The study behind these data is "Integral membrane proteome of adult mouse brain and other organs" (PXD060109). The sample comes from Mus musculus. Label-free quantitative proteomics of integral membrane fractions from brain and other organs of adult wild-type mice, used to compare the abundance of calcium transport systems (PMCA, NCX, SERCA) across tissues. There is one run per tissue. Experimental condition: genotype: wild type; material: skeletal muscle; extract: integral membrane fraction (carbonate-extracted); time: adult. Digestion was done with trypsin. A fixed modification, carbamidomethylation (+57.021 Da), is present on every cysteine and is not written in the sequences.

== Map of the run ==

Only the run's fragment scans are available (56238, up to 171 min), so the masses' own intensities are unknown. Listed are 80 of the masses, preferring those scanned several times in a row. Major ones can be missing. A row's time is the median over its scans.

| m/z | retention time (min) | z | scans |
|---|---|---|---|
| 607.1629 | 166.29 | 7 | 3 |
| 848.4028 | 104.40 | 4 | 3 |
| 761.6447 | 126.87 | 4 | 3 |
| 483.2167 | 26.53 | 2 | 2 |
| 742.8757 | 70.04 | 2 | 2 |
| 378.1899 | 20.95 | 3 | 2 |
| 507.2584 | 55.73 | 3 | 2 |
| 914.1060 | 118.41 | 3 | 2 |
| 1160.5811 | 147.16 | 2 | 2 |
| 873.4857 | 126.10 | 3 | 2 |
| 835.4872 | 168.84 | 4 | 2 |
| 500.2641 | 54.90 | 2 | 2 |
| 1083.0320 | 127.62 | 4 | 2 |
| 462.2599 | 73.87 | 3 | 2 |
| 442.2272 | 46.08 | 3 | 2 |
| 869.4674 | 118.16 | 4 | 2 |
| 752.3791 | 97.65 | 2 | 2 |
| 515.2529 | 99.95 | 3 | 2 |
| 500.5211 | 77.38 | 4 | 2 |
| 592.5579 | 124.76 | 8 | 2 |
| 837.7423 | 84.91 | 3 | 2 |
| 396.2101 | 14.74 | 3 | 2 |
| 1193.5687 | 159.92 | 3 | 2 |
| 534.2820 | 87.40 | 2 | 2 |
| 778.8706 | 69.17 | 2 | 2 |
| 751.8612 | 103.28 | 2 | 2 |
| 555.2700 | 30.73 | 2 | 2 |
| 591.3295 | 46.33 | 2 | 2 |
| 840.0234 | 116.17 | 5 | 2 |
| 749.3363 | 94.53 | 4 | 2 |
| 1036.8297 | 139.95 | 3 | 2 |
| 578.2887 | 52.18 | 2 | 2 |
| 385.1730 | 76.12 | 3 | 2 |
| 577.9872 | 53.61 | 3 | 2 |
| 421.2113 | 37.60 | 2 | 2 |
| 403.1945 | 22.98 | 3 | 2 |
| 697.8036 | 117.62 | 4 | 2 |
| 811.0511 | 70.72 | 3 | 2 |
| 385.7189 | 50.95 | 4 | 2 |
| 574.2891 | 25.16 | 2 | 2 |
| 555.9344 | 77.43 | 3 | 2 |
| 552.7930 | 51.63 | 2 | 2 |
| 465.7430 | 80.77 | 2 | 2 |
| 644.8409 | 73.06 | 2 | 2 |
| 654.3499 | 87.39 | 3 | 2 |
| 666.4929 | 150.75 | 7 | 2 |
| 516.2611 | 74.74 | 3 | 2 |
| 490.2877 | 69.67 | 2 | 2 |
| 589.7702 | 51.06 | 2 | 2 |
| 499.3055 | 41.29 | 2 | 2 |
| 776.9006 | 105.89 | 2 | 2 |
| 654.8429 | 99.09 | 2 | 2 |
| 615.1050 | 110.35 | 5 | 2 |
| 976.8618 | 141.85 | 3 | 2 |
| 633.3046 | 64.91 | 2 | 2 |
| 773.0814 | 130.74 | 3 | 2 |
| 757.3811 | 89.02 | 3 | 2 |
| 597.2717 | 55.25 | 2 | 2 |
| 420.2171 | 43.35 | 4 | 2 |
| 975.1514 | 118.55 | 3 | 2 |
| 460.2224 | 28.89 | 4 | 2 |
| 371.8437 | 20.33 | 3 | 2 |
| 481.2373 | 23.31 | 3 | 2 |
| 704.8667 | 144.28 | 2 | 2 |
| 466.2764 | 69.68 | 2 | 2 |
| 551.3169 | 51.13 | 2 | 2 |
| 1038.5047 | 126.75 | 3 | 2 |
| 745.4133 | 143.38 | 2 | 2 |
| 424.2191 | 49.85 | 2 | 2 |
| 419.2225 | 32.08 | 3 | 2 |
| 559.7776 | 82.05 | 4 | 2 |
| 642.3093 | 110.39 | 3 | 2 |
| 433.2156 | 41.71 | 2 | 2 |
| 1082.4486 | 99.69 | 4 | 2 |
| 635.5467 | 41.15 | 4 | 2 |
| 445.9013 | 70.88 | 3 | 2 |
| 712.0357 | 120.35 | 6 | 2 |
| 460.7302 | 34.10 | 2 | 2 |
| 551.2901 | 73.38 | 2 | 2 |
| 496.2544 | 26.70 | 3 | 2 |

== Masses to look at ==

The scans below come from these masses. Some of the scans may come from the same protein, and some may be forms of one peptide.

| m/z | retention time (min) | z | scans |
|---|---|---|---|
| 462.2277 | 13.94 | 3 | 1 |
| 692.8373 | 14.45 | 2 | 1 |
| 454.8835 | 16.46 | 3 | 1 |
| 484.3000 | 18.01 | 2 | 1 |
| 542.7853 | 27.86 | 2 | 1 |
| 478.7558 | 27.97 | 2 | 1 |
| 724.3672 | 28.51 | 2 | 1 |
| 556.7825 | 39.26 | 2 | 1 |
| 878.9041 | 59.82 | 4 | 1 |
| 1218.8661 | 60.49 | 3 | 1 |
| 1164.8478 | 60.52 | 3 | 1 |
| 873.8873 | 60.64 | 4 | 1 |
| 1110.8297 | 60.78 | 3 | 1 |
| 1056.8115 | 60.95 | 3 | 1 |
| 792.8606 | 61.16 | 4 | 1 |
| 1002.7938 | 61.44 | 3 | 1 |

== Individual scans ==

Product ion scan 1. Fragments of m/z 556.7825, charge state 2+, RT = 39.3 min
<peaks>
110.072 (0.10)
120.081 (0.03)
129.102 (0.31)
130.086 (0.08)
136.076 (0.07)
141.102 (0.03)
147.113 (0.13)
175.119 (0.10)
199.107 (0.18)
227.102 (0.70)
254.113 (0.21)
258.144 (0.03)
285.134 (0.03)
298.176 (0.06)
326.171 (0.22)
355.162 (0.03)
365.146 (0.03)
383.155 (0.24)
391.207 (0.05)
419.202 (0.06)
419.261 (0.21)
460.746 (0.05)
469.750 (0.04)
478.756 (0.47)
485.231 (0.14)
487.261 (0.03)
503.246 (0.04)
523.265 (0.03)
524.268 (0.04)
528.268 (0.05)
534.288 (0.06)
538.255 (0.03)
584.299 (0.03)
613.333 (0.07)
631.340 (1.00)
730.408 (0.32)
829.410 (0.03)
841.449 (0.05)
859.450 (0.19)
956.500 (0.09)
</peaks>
Explained peaks:
| m/z | ion |
|---|---|
| 147.11 | y1 |
| 419.26 | y4 |
| 534.29 | y5 |
| 631.34 | y6 |
| 730.41 | y7 |
| 859.45 | y8 |
| 956.50 | y9 |
| 478.76 | y9^2 |
| 254.11 | b3 |
| 383.16 | b4 |
| 129.10 | y1-H2O |
| 130.09 | y1-NH3 |
| 613.33 | y6-H2O |
| 469.75 | y9-H2O^2 |
| 365.15 | b4-H2O |
| 355.16 | a4 |
| 199.11 | PE-CO internal |
| 227.10 | PE internal |
| 326.17 | PEV internal |
| 485.23 | PDSGK internal |
Interpretation: (fo)-GAPEVPDSGKK
Probability: 0.80
Source protein: Triadin (Trdn, E9Q9K5), if the peptide is right

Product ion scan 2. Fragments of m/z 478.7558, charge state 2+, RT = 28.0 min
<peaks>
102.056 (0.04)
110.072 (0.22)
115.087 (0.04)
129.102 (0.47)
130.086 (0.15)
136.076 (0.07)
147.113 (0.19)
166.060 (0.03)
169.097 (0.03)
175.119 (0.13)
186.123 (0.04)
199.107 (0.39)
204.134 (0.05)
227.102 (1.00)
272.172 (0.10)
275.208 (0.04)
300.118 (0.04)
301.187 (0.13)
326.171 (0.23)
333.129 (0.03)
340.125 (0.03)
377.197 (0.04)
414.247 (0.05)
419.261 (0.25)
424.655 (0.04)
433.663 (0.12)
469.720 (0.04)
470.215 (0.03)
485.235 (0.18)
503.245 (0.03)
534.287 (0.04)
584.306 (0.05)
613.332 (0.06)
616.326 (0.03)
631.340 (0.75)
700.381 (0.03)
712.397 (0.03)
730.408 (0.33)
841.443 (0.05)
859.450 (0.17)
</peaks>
Explained peaks:
| m/z | ion |
|---|---|
| 147.11 | y1 |
| 275.21 | y2 |
| 419.26 | y4 |
| 534.29 | y5 |
| 631.34 | y6 |
| 730.41 | y7 |
| 859.45 | y8 |
| 227.10 | b2 |
| 326.17 | b3 |
| 129.10 | y1-H2O |
| 130.09 | y1-NH3 |
| 613.33 | y6-H2O |
| 712.40 | y7-H2O |
| 841.44 | y8-H2O |
| 199.11 | a2 |
| 186.12 | GK internal |
| 300.12 | PDS internal |
| 485.24 | PDSGK internal |
| 102.06 | immonium E |
Interpretation: PEVPDSGKK
Probability: 0.99
Source protein: Triadin (Trdn, E9Q9K5)

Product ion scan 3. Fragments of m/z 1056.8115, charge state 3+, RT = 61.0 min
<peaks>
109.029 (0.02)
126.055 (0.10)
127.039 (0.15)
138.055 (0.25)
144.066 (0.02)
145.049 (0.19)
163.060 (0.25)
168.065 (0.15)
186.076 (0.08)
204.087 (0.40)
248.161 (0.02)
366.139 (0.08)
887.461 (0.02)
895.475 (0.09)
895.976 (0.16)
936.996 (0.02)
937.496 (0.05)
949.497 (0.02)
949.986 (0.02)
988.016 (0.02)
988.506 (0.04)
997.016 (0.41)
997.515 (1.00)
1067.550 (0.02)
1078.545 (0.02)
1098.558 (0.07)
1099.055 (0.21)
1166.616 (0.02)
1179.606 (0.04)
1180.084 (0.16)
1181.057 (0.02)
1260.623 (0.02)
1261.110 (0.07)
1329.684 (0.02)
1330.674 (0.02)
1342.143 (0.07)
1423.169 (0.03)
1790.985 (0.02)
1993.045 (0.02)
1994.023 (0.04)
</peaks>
Explained peaks:
| m/z | ion |
|---|---|
| 248.16 | y2 |
| 1067.55 | b9 |
| 1166.62 | b10 |
| 1329.68 | b11 |
| 138.06 | HexNAc fragment oxonium |
| 144.07 | HexNAc fragment oxonium |
| 168.07 | HexNAc-2H2O oxonium |
| 186.08 | HexNAc-H2O oxonium |
| 204.09 | HexNAc oxonium |
| 366.14 | HexHexNAc oxonium |
| 895.48 | Y0^2 |
| 997.02 | Y1^2 |
| 1098.56 | Y2^2 |
| 1260.62 | Y4^2 |
| 1993.05 | Y1 |
| 895.98 | Y0^2 M+1 |
Interpretation: VPTREENLQVYN(HexNAc2Hex6)VTK
Probability: 0.90
Source protein: Triadin (Trdn, E9Q9K5)

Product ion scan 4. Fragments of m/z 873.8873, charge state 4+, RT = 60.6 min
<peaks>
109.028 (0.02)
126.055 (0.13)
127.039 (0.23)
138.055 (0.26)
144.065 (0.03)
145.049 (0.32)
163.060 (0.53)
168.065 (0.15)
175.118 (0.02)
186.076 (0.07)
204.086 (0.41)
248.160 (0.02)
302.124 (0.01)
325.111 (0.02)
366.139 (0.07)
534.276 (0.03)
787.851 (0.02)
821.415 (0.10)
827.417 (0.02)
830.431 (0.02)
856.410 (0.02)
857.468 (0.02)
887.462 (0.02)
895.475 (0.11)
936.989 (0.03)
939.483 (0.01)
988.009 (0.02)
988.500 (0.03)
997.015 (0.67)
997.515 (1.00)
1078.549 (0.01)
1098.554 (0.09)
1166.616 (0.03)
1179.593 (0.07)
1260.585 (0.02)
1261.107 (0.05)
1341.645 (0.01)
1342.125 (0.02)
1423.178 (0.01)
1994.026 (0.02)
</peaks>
Explained peaks:
| m/z | ion |
|---|---|
| 248.16 | y2 |
| 939.48 | b8 |
| 534.28 | b9^2 |
| 1166.62 | b10 |
| 138.06 | HexNAc fragment oxonium |
| 144.07 | HexNAc fragment oxonium |
| 168.07 | HexNAc-2H2O oxonium |
| 186.08 | HexNAc-H2O oxonium |
| 204.09 | HexNAc oxonium |
| 366.14 | HexHexNAc oxonium |
| 895.48 | Y0^2 |
| 997.02 | Y1^2 |
| 1098.55 | Y2^2 |
| 1179.59 | Y3^2 |
| 1260.59 | Y4^2 |
| 1341.65 | Y5^2 |
| 997.52 | Y1^2 M+1 |
Interpretation: VPTREENLQVYN(HexNAc2Hex8)VTK
Probability: 0.90
Source protein: Triadin (Trdn, E9Q9K5)

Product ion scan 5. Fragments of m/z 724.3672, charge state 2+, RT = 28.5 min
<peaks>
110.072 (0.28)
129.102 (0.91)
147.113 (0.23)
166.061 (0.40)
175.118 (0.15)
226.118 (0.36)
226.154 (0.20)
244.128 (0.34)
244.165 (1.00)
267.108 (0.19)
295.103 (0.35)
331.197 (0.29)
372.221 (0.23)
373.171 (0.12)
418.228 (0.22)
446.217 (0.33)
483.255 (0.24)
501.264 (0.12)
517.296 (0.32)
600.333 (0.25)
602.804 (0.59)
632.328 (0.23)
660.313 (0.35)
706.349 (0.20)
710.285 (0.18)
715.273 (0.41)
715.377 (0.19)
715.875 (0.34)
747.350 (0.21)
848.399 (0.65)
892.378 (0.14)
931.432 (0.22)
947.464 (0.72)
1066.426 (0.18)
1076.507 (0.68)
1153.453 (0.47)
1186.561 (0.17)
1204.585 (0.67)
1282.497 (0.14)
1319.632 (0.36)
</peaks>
Explained peaks:
| m/z | ion |
|---|---|
| 147.11 | y1 |
| 244.17 | y2 |
| 331.20 | y3 |
| 418.23 | y4 |
| 517.30 | y5 |
| 632.33 | y6 |
| 747.35 | y7 |
| 848.40 | y8 |
| 947.46 | y9 |
| 1076.51 | y10 |
| 602.80 | y11^2 |
| 1319.63 | y12 |
| 660.31 | y12^2 |
| 244.13 | b2 |
| 372.22 | b3 |
| 501.26 | b4 |
| 600.33 | b5 |
| 931.43 | b8 |
| 129.10 | y1-H2O |
| 226.15 | y2-H2O |
| 226.12 | b2-H2O |
| 483.26 | b4-H2O |
| 1186.56 | b11-H2O |
| 373.17 | DKE internal |
Interpretation: KDKEVTDDVSSPK
Probability: 0.99
Source protein: Triadin (Trdn, E9Q9K5)

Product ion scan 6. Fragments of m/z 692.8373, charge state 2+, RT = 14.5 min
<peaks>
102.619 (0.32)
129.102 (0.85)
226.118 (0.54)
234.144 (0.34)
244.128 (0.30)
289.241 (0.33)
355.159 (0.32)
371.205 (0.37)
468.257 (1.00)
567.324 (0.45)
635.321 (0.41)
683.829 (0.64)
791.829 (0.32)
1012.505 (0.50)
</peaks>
Explained peaks:
| m/z | ion |
|---|---|
| 234.14 | y2 |
| 371.21 | y3 |
| 468.26 | y4 |
| 567.32 | y5 |
| 1012.51 | y9 |
| 635.32 | y11^2 |
| 244.13 | b2 |
| 129.10 | y1-H2O |
| 226.12 | b2-H2O |
| 355.16 | b3-H2O |
| 683.83 | precursor-H2O^2 |
Interpretation: DKEDSKDVPHSK
Probability: 0.99
Source protein: Triadin (Trdn, E9Q9K5)

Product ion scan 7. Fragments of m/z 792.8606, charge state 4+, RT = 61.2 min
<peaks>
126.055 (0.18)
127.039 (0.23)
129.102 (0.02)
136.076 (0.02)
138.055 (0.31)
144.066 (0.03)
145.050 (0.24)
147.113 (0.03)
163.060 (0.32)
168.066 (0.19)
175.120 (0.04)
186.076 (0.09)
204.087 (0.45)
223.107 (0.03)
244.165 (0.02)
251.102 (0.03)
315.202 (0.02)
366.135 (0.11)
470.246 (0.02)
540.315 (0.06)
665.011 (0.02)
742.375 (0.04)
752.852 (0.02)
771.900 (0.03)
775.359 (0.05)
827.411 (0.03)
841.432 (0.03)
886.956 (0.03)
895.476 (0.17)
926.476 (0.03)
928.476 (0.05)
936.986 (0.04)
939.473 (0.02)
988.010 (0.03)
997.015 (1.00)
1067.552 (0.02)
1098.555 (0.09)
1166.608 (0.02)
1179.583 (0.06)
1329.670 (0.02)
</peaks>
Explained peaks:
| m/z | ion |
|---|---|
| 147.11 | y1 |
| 939.47 | b8 |
| 470.25 | b8^2 |
| 1067.55 | b9 |
| 1166.61 | b10 |
| 1329.67 | b11 |
| 771.90 | b13^2 |
| 129.10 | y1-H2O |
| 138.06 | HexNAc fragment oxonium |
| 144.07 | HexNAc fragment oxonium |
| 168.07 | HexNAc-2H2O oxonium |
| 186.08 | HexNAc-H2O oxonium |
| 204.09 | HexNAc oxonium |
| 366.14 | HexHexNAc oxonium |
| 665.01 | Y1^3 |
| 895.48 | Y0^2 |
| 997.02 | Y1^2 |
| 1098.56 | Y2^2 |
| 1179.58 | Y3^2 |
| 136.08 | immonium Y |
Interpretation: VPTREENLQVYN(HexNAc2Hex6)VTK
Probability: 0.90
Source protein: Triadin (Trdn, E9Q9K5)

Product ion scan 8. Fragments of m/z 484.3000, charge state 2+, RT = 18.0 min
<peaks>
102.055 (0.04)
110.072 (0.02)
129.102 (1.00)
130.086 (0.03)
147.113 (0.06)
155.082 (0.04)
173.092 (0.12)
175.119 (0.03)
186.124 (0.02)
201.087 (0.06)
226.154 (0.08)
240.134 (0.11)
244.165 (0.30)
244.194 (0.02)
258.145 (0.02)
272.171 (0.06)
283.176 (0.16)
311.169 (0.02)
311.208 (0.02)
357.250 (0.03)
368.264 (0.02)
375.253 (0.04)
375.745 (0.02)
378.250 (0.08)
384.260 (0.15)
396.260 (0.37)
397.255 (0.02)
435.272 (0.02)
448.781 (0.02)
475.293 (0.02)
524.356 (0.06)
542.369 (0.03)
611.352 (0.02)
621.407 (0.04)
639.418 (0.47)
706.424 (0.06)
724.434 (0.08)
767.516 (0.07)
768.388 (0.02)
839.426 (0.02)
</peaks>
Explained peaks:
| m/z | ion |
|---|---|
| 147.11 | y1 |
| 244.17 | y2 |
| 357.25 | y3 |
| 542.37 | y5 |
| 639.42 | y6 |
| 767.52 | y7 |
| 384.26 | y7^2 |
| 448.78 | y8^2 |
| 201.09 | b2 |
| 611.35 | b6 |
| 724.43 | b7 |
| 129.10 | y1-H2O |
| 130.09 | y1-NH3 |
| 226.15 | y2-H2O |
| 375.75 | y7-NH3^2 |
| 311.17 | b3-H2O |
| 706.42 | b7-H2O |
| 173.09 | a2 |
| 475.29 | precursor-H2O^2 |
| 155.08 | PG internal |
| 186.12 | GK internal |
| 240.13 | EK-H2O internal |
| 258.15 | EK internal |
| 283.18 | KPG internal |
| 396.26 | PGKI internal |
| 102.06 | immonium E |
Interpretation: AEKPGKIPK
Probability: 0.99
Source protein: Triadin (Trdn, E9Q9K5)

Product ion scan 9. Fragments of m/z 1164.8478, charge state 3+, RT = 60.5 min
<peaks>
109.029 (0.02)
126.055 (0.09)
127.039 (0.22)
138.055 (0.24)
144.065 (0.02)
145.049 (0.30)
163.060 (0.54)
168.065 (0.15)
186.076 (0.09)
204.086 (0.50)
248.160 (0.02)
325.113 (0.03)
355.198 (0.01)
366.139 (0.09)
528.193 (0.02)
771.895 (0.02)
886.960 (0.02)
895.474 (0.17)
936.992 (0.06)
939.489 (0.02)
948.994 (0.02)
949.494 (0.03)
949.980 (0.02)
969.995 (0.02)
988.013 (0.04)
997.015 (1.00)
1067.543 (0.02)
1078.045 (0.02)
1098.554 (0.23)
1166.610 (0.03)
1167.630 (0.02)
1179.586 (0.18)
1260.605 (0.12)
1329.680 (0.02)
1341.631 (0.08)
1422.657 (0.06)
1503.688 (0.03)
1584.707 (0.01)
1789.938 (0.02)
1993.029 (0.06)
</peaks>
Explained peaks:
| m/z | ion |
|---|---|
| 248.16 | y2 |
| 939.49 | b8 |
| 1067.54 | b9 |
| 1166.61 | b10 |
| 1329.68 | b11 |
| 771.90 | b13^2 |
| 138.06 | HexNAc fragment oxonium |
| 144.07 | HexNAc fragment oxonium |
| 168.07 | HexNAc-2H2O oxonium |
| 186.08 | HexNAc-H2O oxonium |
| 204.09 | HexNAc oxonium |
| 366.14 | HexHexNAc oxonium |
| 528.19 | Hex2HexNAc oxonium |
| 895.47 | Y0^2 |
| 997.02 | Y1^2 |
| 1098.55 | Y2^2 |
| 1179.59 | Y3^2 |
| 1260.61 | Y4^2 |
| 1341.63 | Y5^2 |
| 1789.94 | Y0 |
| 1993.03 | Y1 |
Interpretation: VPTREENLQVYN(HexNAc2Hex8)VTK
Probability: 0.90
Source protein: Triadin (Trdn, E9Q9K5)

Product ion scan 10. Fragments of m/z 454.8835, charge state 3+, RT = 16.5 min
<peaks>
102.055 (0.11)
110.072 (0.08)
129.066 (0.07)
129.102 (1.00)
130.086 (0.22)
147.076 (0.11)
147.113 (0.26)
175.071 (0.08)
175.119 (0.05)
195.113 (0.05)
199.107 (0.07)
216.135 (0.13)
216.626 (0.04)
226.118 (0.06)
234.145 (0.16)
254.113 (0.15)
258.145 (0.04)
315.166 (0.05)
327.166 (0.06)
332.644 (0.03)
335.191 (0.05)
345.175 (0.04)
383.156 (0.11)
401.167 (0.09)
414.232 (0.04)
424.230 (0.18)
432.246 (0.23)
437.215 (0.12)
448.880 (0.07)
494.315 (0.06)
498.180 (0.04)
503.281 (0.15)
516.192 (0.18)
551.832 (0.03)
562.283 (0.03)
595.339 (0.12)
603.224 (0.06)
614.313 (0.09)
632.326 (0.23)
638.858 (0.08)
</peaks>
Explained peaks:
| m/z | ion |
|---|---|
| 147.11 | y1 |
| 234.15 | y2 |
| 335.19 | y3 |
| 432.25 | y4 |
| 216.63 | y4^2 |
| 503.28 | y5 |
| 632.33 | y6 |
| 424.23 | y8^2 |
| 401.17 | b3 |
| 516.19 | b4 |
| 603.22 | b5 |
| 129.10 | y1-H2O |
| 130.09 | y1-NH3 |
| 216.14 | y2-H2O |
| 414.23 | y4-H2O |
| 614.31 | y6-H2O |
| 254.11 | b2-H2O |
| 383.16 | b3-H2O |
| 498.18 | b4-H2O |
| 448.88 | precursor-H2O^3 |
| 199.11 | PT internal |
| 258.15 | KE internal |
| 327.17 | SKE-H2O internal |
| 345.18 | SKE internal |
| 102.06 | immonium E |
Interpretation: (fo)-DKEDSKEAPTSK
Probability: 0.90
Source protein: Triadin (Trdn, E9Q9K5)

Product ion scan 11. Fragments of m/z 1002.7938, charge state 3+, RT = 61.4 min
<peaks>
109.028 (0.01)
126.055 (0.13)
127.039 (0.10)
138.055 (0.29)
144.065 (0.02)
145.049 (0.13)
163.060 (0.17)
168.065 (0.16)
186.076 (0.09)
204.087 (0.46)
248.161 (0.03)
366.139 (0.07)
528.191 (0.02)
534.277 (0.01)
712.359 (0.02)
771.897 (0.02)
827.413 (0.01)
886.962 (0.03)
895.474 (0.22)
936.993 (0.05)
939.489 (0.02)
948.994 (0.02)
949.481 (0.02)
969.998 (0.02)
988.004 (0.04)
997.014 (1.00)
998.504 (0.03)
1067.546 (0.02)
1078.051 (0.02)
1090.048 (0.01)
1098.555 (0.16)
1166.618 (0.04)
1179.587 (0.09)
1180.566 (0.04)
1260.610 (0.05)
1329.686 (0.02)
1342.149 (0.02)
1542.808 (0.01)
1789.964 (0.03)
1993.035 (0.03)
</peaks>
Explained peaks:
| m/z | ion |
|---|---|
| 248.16 | y2 |
| 712.36 | b6 |
| 939.49 | b8 |
| 1067.55 | b9 |
| 534.28 | b9^2 |
| 1166.62 | b10 |
| 1329.69 | b11 |
| 1542.81 | b13 |
| 771.90 | b13^2 |
| 138.06 | HexNAc fragment oxonium |
| 144.07 | HexNAc fragment oxonium |
| 168.07 | HexNAc-2H2O oxonium |
| 186.08 | HexNAc-H2O oxonium |
| 204.09 | HexNAc oxonium |
| 366.14 | HexHexNAc oxonium |
| 528.19 | Hex2HexNAc oxonium |
| 895.47 | Y0^2 |
| 997.01 | Y1^2 |
| 1098.56 | Y2^2 |
| 1179.59 | Y3^2 |
| 1260.61 | Y4^2 |
| 1789.96 | Y0 |
| 1993.04 | Y1 |
Interpretation: VPTREENLQVYN(HexNAc2Hex5)VTK
Probability: 0.90
Source protein: Triadin (Trdn, E9Q9K5)

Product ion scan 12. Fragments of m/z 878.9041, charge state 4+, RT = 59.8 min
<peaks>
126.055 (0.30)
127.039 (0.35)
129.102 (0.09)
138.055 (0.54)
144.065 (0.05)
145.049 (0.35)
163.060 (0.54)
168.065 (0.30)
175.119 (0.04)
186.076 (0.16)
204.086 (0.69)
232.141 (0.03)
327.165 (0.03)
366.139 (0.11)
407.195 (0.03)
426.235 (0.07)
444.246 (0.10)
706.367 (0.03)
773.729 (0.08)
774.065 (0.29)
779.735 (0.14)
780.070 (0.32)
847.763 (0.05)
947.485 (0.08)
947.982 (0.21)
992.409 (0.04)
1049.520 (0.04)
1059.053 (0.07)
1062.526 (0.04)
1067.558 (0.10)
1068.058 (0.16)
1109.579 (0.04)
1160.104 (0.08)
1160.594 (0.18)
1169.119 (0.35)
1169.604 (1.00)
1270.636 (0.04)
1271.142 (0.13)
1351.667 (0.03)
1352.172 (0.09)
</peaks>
Explained peaks: nothing assigned
Interpretation: no confident match

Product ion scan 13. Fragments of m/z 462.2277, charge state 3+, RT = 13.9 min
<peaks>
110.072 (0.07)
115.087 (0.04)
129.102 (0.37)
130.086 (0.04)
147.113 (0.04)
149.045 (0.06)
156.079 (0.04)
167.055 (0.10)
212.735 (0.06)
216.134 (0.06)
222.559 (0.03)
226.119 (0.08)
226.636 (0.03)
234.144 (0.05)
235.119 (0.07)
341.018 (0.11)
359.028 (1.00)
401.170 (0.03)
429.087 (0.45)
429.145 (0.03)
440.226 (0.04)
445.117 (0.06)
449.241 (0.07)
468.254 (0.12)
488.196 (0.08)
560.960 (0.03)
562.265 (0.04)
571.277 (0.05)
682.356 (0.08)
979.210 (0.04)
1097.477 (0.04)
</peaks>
Explained peaks:
| m/z | ion |
|---|---|
| 147.11 | y1 |
| 234.14 | y2 |
| 468.25 | y4 |
| 682.36 | y6 |
| 449.24 | y8^2 |
| 571.28 | y10^2 |
| 488.20 | b4 |
| 129.10 | y1-H2O |
| 130.09 | y1-NH3 |
| 562.27 | y10-H2O^2 |
| 226.12 | b2-H2O |
| 216.13 | a2 |
| 110.07 | immonium H |
Interpretation: DKEDSKDVPHSK
Probability: 0.99
Source protein: Triadin (Trdn, E9Q9K5)

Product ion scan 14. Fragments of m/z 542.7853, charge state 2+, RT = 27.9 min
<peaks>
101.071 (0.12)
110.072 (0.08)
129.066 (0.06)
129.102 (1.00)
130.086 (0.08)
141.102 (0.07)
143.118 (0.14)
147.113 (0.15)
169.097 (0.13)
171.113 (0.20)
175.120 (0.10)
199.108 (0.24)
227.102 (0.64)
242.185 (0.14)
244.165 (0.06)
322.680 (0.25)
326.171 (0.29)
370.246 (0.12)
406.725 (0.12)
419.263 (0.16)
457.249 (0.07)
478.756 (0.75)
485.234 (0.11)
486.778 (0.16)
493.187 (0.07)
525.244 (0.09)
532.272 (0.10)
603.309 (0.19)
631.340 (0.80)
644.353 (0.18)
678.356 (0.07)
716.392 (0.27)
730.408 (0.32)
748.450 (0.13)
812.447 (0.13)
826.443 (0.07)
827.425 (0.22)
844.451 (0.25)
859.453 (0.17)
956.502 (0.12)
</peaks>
Compared with scan 2, the neutral mass is about 128.06 Da heavier. The peaks in common include that scan's y1, y4, y6, y7 and y8.
Explained peaks:
| m/z | ion |
|---|---|
| 147.11 | y1 |
| 419.26 | y4 |
| 631.34 | y6 |
| 730.41 | y7 |
| 859.45 | y8 |
| 956.50 | y9 |
| 478.76 | y9^2 |
| 129.07 | b2 |
| 129.10 | y1-H2O |
| 130.09 | y1-NH3 |
| 101.07 | a2 |
| 326.17 | PEV internal |
| 485.23 | PDSGK internal |
Interpretation: GAPEVPDSGKK
Probability: 0.99
Source protein: Triadin (Trdn, E9Q9K5)
Probable second peptide in the scan: LKQLAAEQGK (2+, m/z 543.32): b2 242.19, b3 370.25, y5 532.27, y6 603.31, y7 716.39, y8 844.45

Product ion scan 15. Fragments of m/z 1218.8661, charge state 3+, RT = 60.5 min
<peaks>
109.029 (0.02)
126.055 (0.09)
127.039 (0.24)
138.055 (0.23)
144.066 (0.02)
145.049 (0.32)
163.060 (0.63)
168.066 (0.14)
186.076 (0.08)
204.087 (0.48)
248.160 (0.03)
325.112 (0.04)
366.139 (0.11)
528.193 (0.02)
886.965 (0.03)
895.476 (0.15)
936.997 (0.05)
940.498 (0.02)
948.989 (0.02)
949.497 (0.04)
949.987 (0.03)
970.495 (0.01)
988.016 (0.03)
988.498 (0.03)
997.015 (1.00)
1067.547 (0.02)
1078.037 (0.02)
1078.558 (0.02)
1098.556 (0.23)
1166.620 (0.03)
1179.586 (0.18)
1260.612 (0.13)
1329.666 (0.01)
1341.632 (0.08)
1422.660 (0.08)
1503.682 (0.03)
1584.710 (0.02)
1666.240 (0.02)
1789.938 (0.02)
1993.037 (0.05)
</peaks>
Explained peaks:
| m/z | ion |
|---|---|
| 248.16 | y2 |
| 1067.55 | b9 |
| 1166.62 | b10 |
| 1329.67 | b11 |
| 138.06 | HexNAc fragment oxonium |
| 144.07 | HexNAc fragment oxonium |
| 168.07 | HexNAc-2H2O oxonium |
| 186.08 | HexNAc-H2O oxonium |
| 204.09 | HexNAc oxonium |
| 366.14 | HexHexNAc oxonium |
| 528.19 | Hex2HexNAc oxonium |
| 895.48 | Y0^2 |
| 997.02 | Y1^2 |
| 1098.56 | Y2^2 |
| 1179.59 | Y3^2 |
| 1260.61 | Y4^2 |
| 1341.63 | Y5^2 |
| 1789.94 | Y0 |
| 1993.04 | Y1 |
Interpretation: VPTREENLQVYN(HexNAc2Hex9)VTK
Probability: 0.90
Source protein: Triadin (Trdn, E9Q9K5)

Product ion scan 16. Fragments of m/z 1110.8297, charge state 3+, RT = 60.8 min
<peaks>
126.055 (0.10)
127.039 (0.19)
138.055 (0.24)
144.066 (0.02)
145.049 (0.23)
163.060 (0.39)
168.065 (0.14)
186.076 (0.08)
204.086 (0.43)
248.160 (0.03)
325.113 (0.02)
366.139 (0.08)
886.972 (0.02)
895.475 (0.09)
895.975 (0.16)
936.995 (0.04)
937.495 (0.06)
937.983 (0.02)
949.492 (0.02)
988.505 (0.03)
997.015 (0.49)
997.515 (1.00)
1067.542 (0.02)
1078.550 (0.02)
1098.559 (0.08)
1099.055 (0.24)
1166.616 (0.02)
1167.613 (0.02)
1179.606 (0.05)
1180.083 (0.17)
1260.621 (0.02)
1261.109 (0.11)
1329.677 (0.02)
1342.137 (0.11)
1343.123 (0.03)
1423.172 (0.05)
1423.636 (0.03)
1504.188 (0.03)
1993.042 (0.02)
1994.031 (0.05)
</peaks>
Explained peaks:
| m/z | ion |
|---|---|
| 248.16 | y2 |
| 1067.54 | b9 |
| 1166.62 | b10 |
| 1329.68 | b11 |
| 138.06 | HexNAc fragment oxonium |
| 144.07 | HexNAc fragment oxonium |
| 168.07 | HexNAc-2H2O oxonium |
| 186.08 | HexNAc-H2O oxonium |
| 204.09 | HexNAc oxonium |
| 366.14 | HexHexNAc oxonium |
| 895.48 | Y0^2 |
| 997.02 | Y1^2 |
| 1098.56 | Y2^2 |
| 1260.62 | Y4^2 |
| 1993.04 | Y1 |
| 895.98 | Y0^2 M+1 |
| 997.52 | Y1^2 M+1 |
| 1167.61 | b10 M+1 |
Interpretation: VPTREENLQVYN(HexNAc2Hex7)VTK
Probability: 0.90
Source protein: Triadin (Trdn, E9Q9K5)

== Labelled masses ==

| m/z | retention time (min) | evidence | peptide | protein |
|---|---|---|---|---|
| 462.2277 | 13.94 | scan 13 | DKEDSKDVPHSK | Trdn |
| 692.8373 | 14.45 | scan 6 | DKEDSKDVPHSK | Trdn |
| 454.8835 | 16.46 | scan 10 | (fo)-DKEDSKEAPTSK | Trdn |
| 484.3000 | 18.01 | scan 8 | AEKPGKIPK | Trdn |
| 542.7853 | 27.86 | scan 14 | GAPEVPDSGKK | Trdn |
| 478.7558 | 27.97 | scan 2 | PEVPDSGKK | Trdn |
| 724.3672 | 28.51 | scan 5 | KDKEVTDDVSSPK | Trdn |
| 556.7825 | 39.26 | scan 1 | (fo)-GAPEVPDSGKK (uncertain) | Trdn, if the peptide is right |
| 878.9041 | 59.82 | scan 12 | unknown | - |
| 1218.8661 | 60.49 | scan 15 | VPTREENLQVYN(HexNAc2Hex9)VTK | Trdn |
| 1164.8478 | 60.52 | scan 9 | VPTREENLQVYN(HexNAc2Hex8)VTK | Trdn |
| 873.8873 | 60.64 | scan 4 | VPTREENLQVYN(HexNAc2Hex8)VTK | Trdn |
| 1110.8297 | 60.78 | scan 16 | VPTREENLQVYN(HexNAc2Hex7)VTK | Trdn |
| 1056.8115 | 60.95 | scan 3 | VPTREENLQVYN(HexNAc2Hex6)VTK | Trdn |
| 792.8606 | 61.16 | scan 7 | VPTREENLQVYN(HexNAc2Hex6)VTK | Trdn |
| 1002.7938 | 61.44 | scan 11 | VPTREENLQVYN(HexNAc2Hex5)VTK | Trdn |

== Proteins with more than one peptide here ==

- Scans 2, 3, 4, 5, 6, 7, 8, 9, 10, 11, 13, 14, 15 and 16: 7 peptides of Triadin (Trdn, E9Q9K5). These scans cover residues 552-562, 573-596, 607-618 and 620-644 of its 693 residues. Scan 1 may belong here too.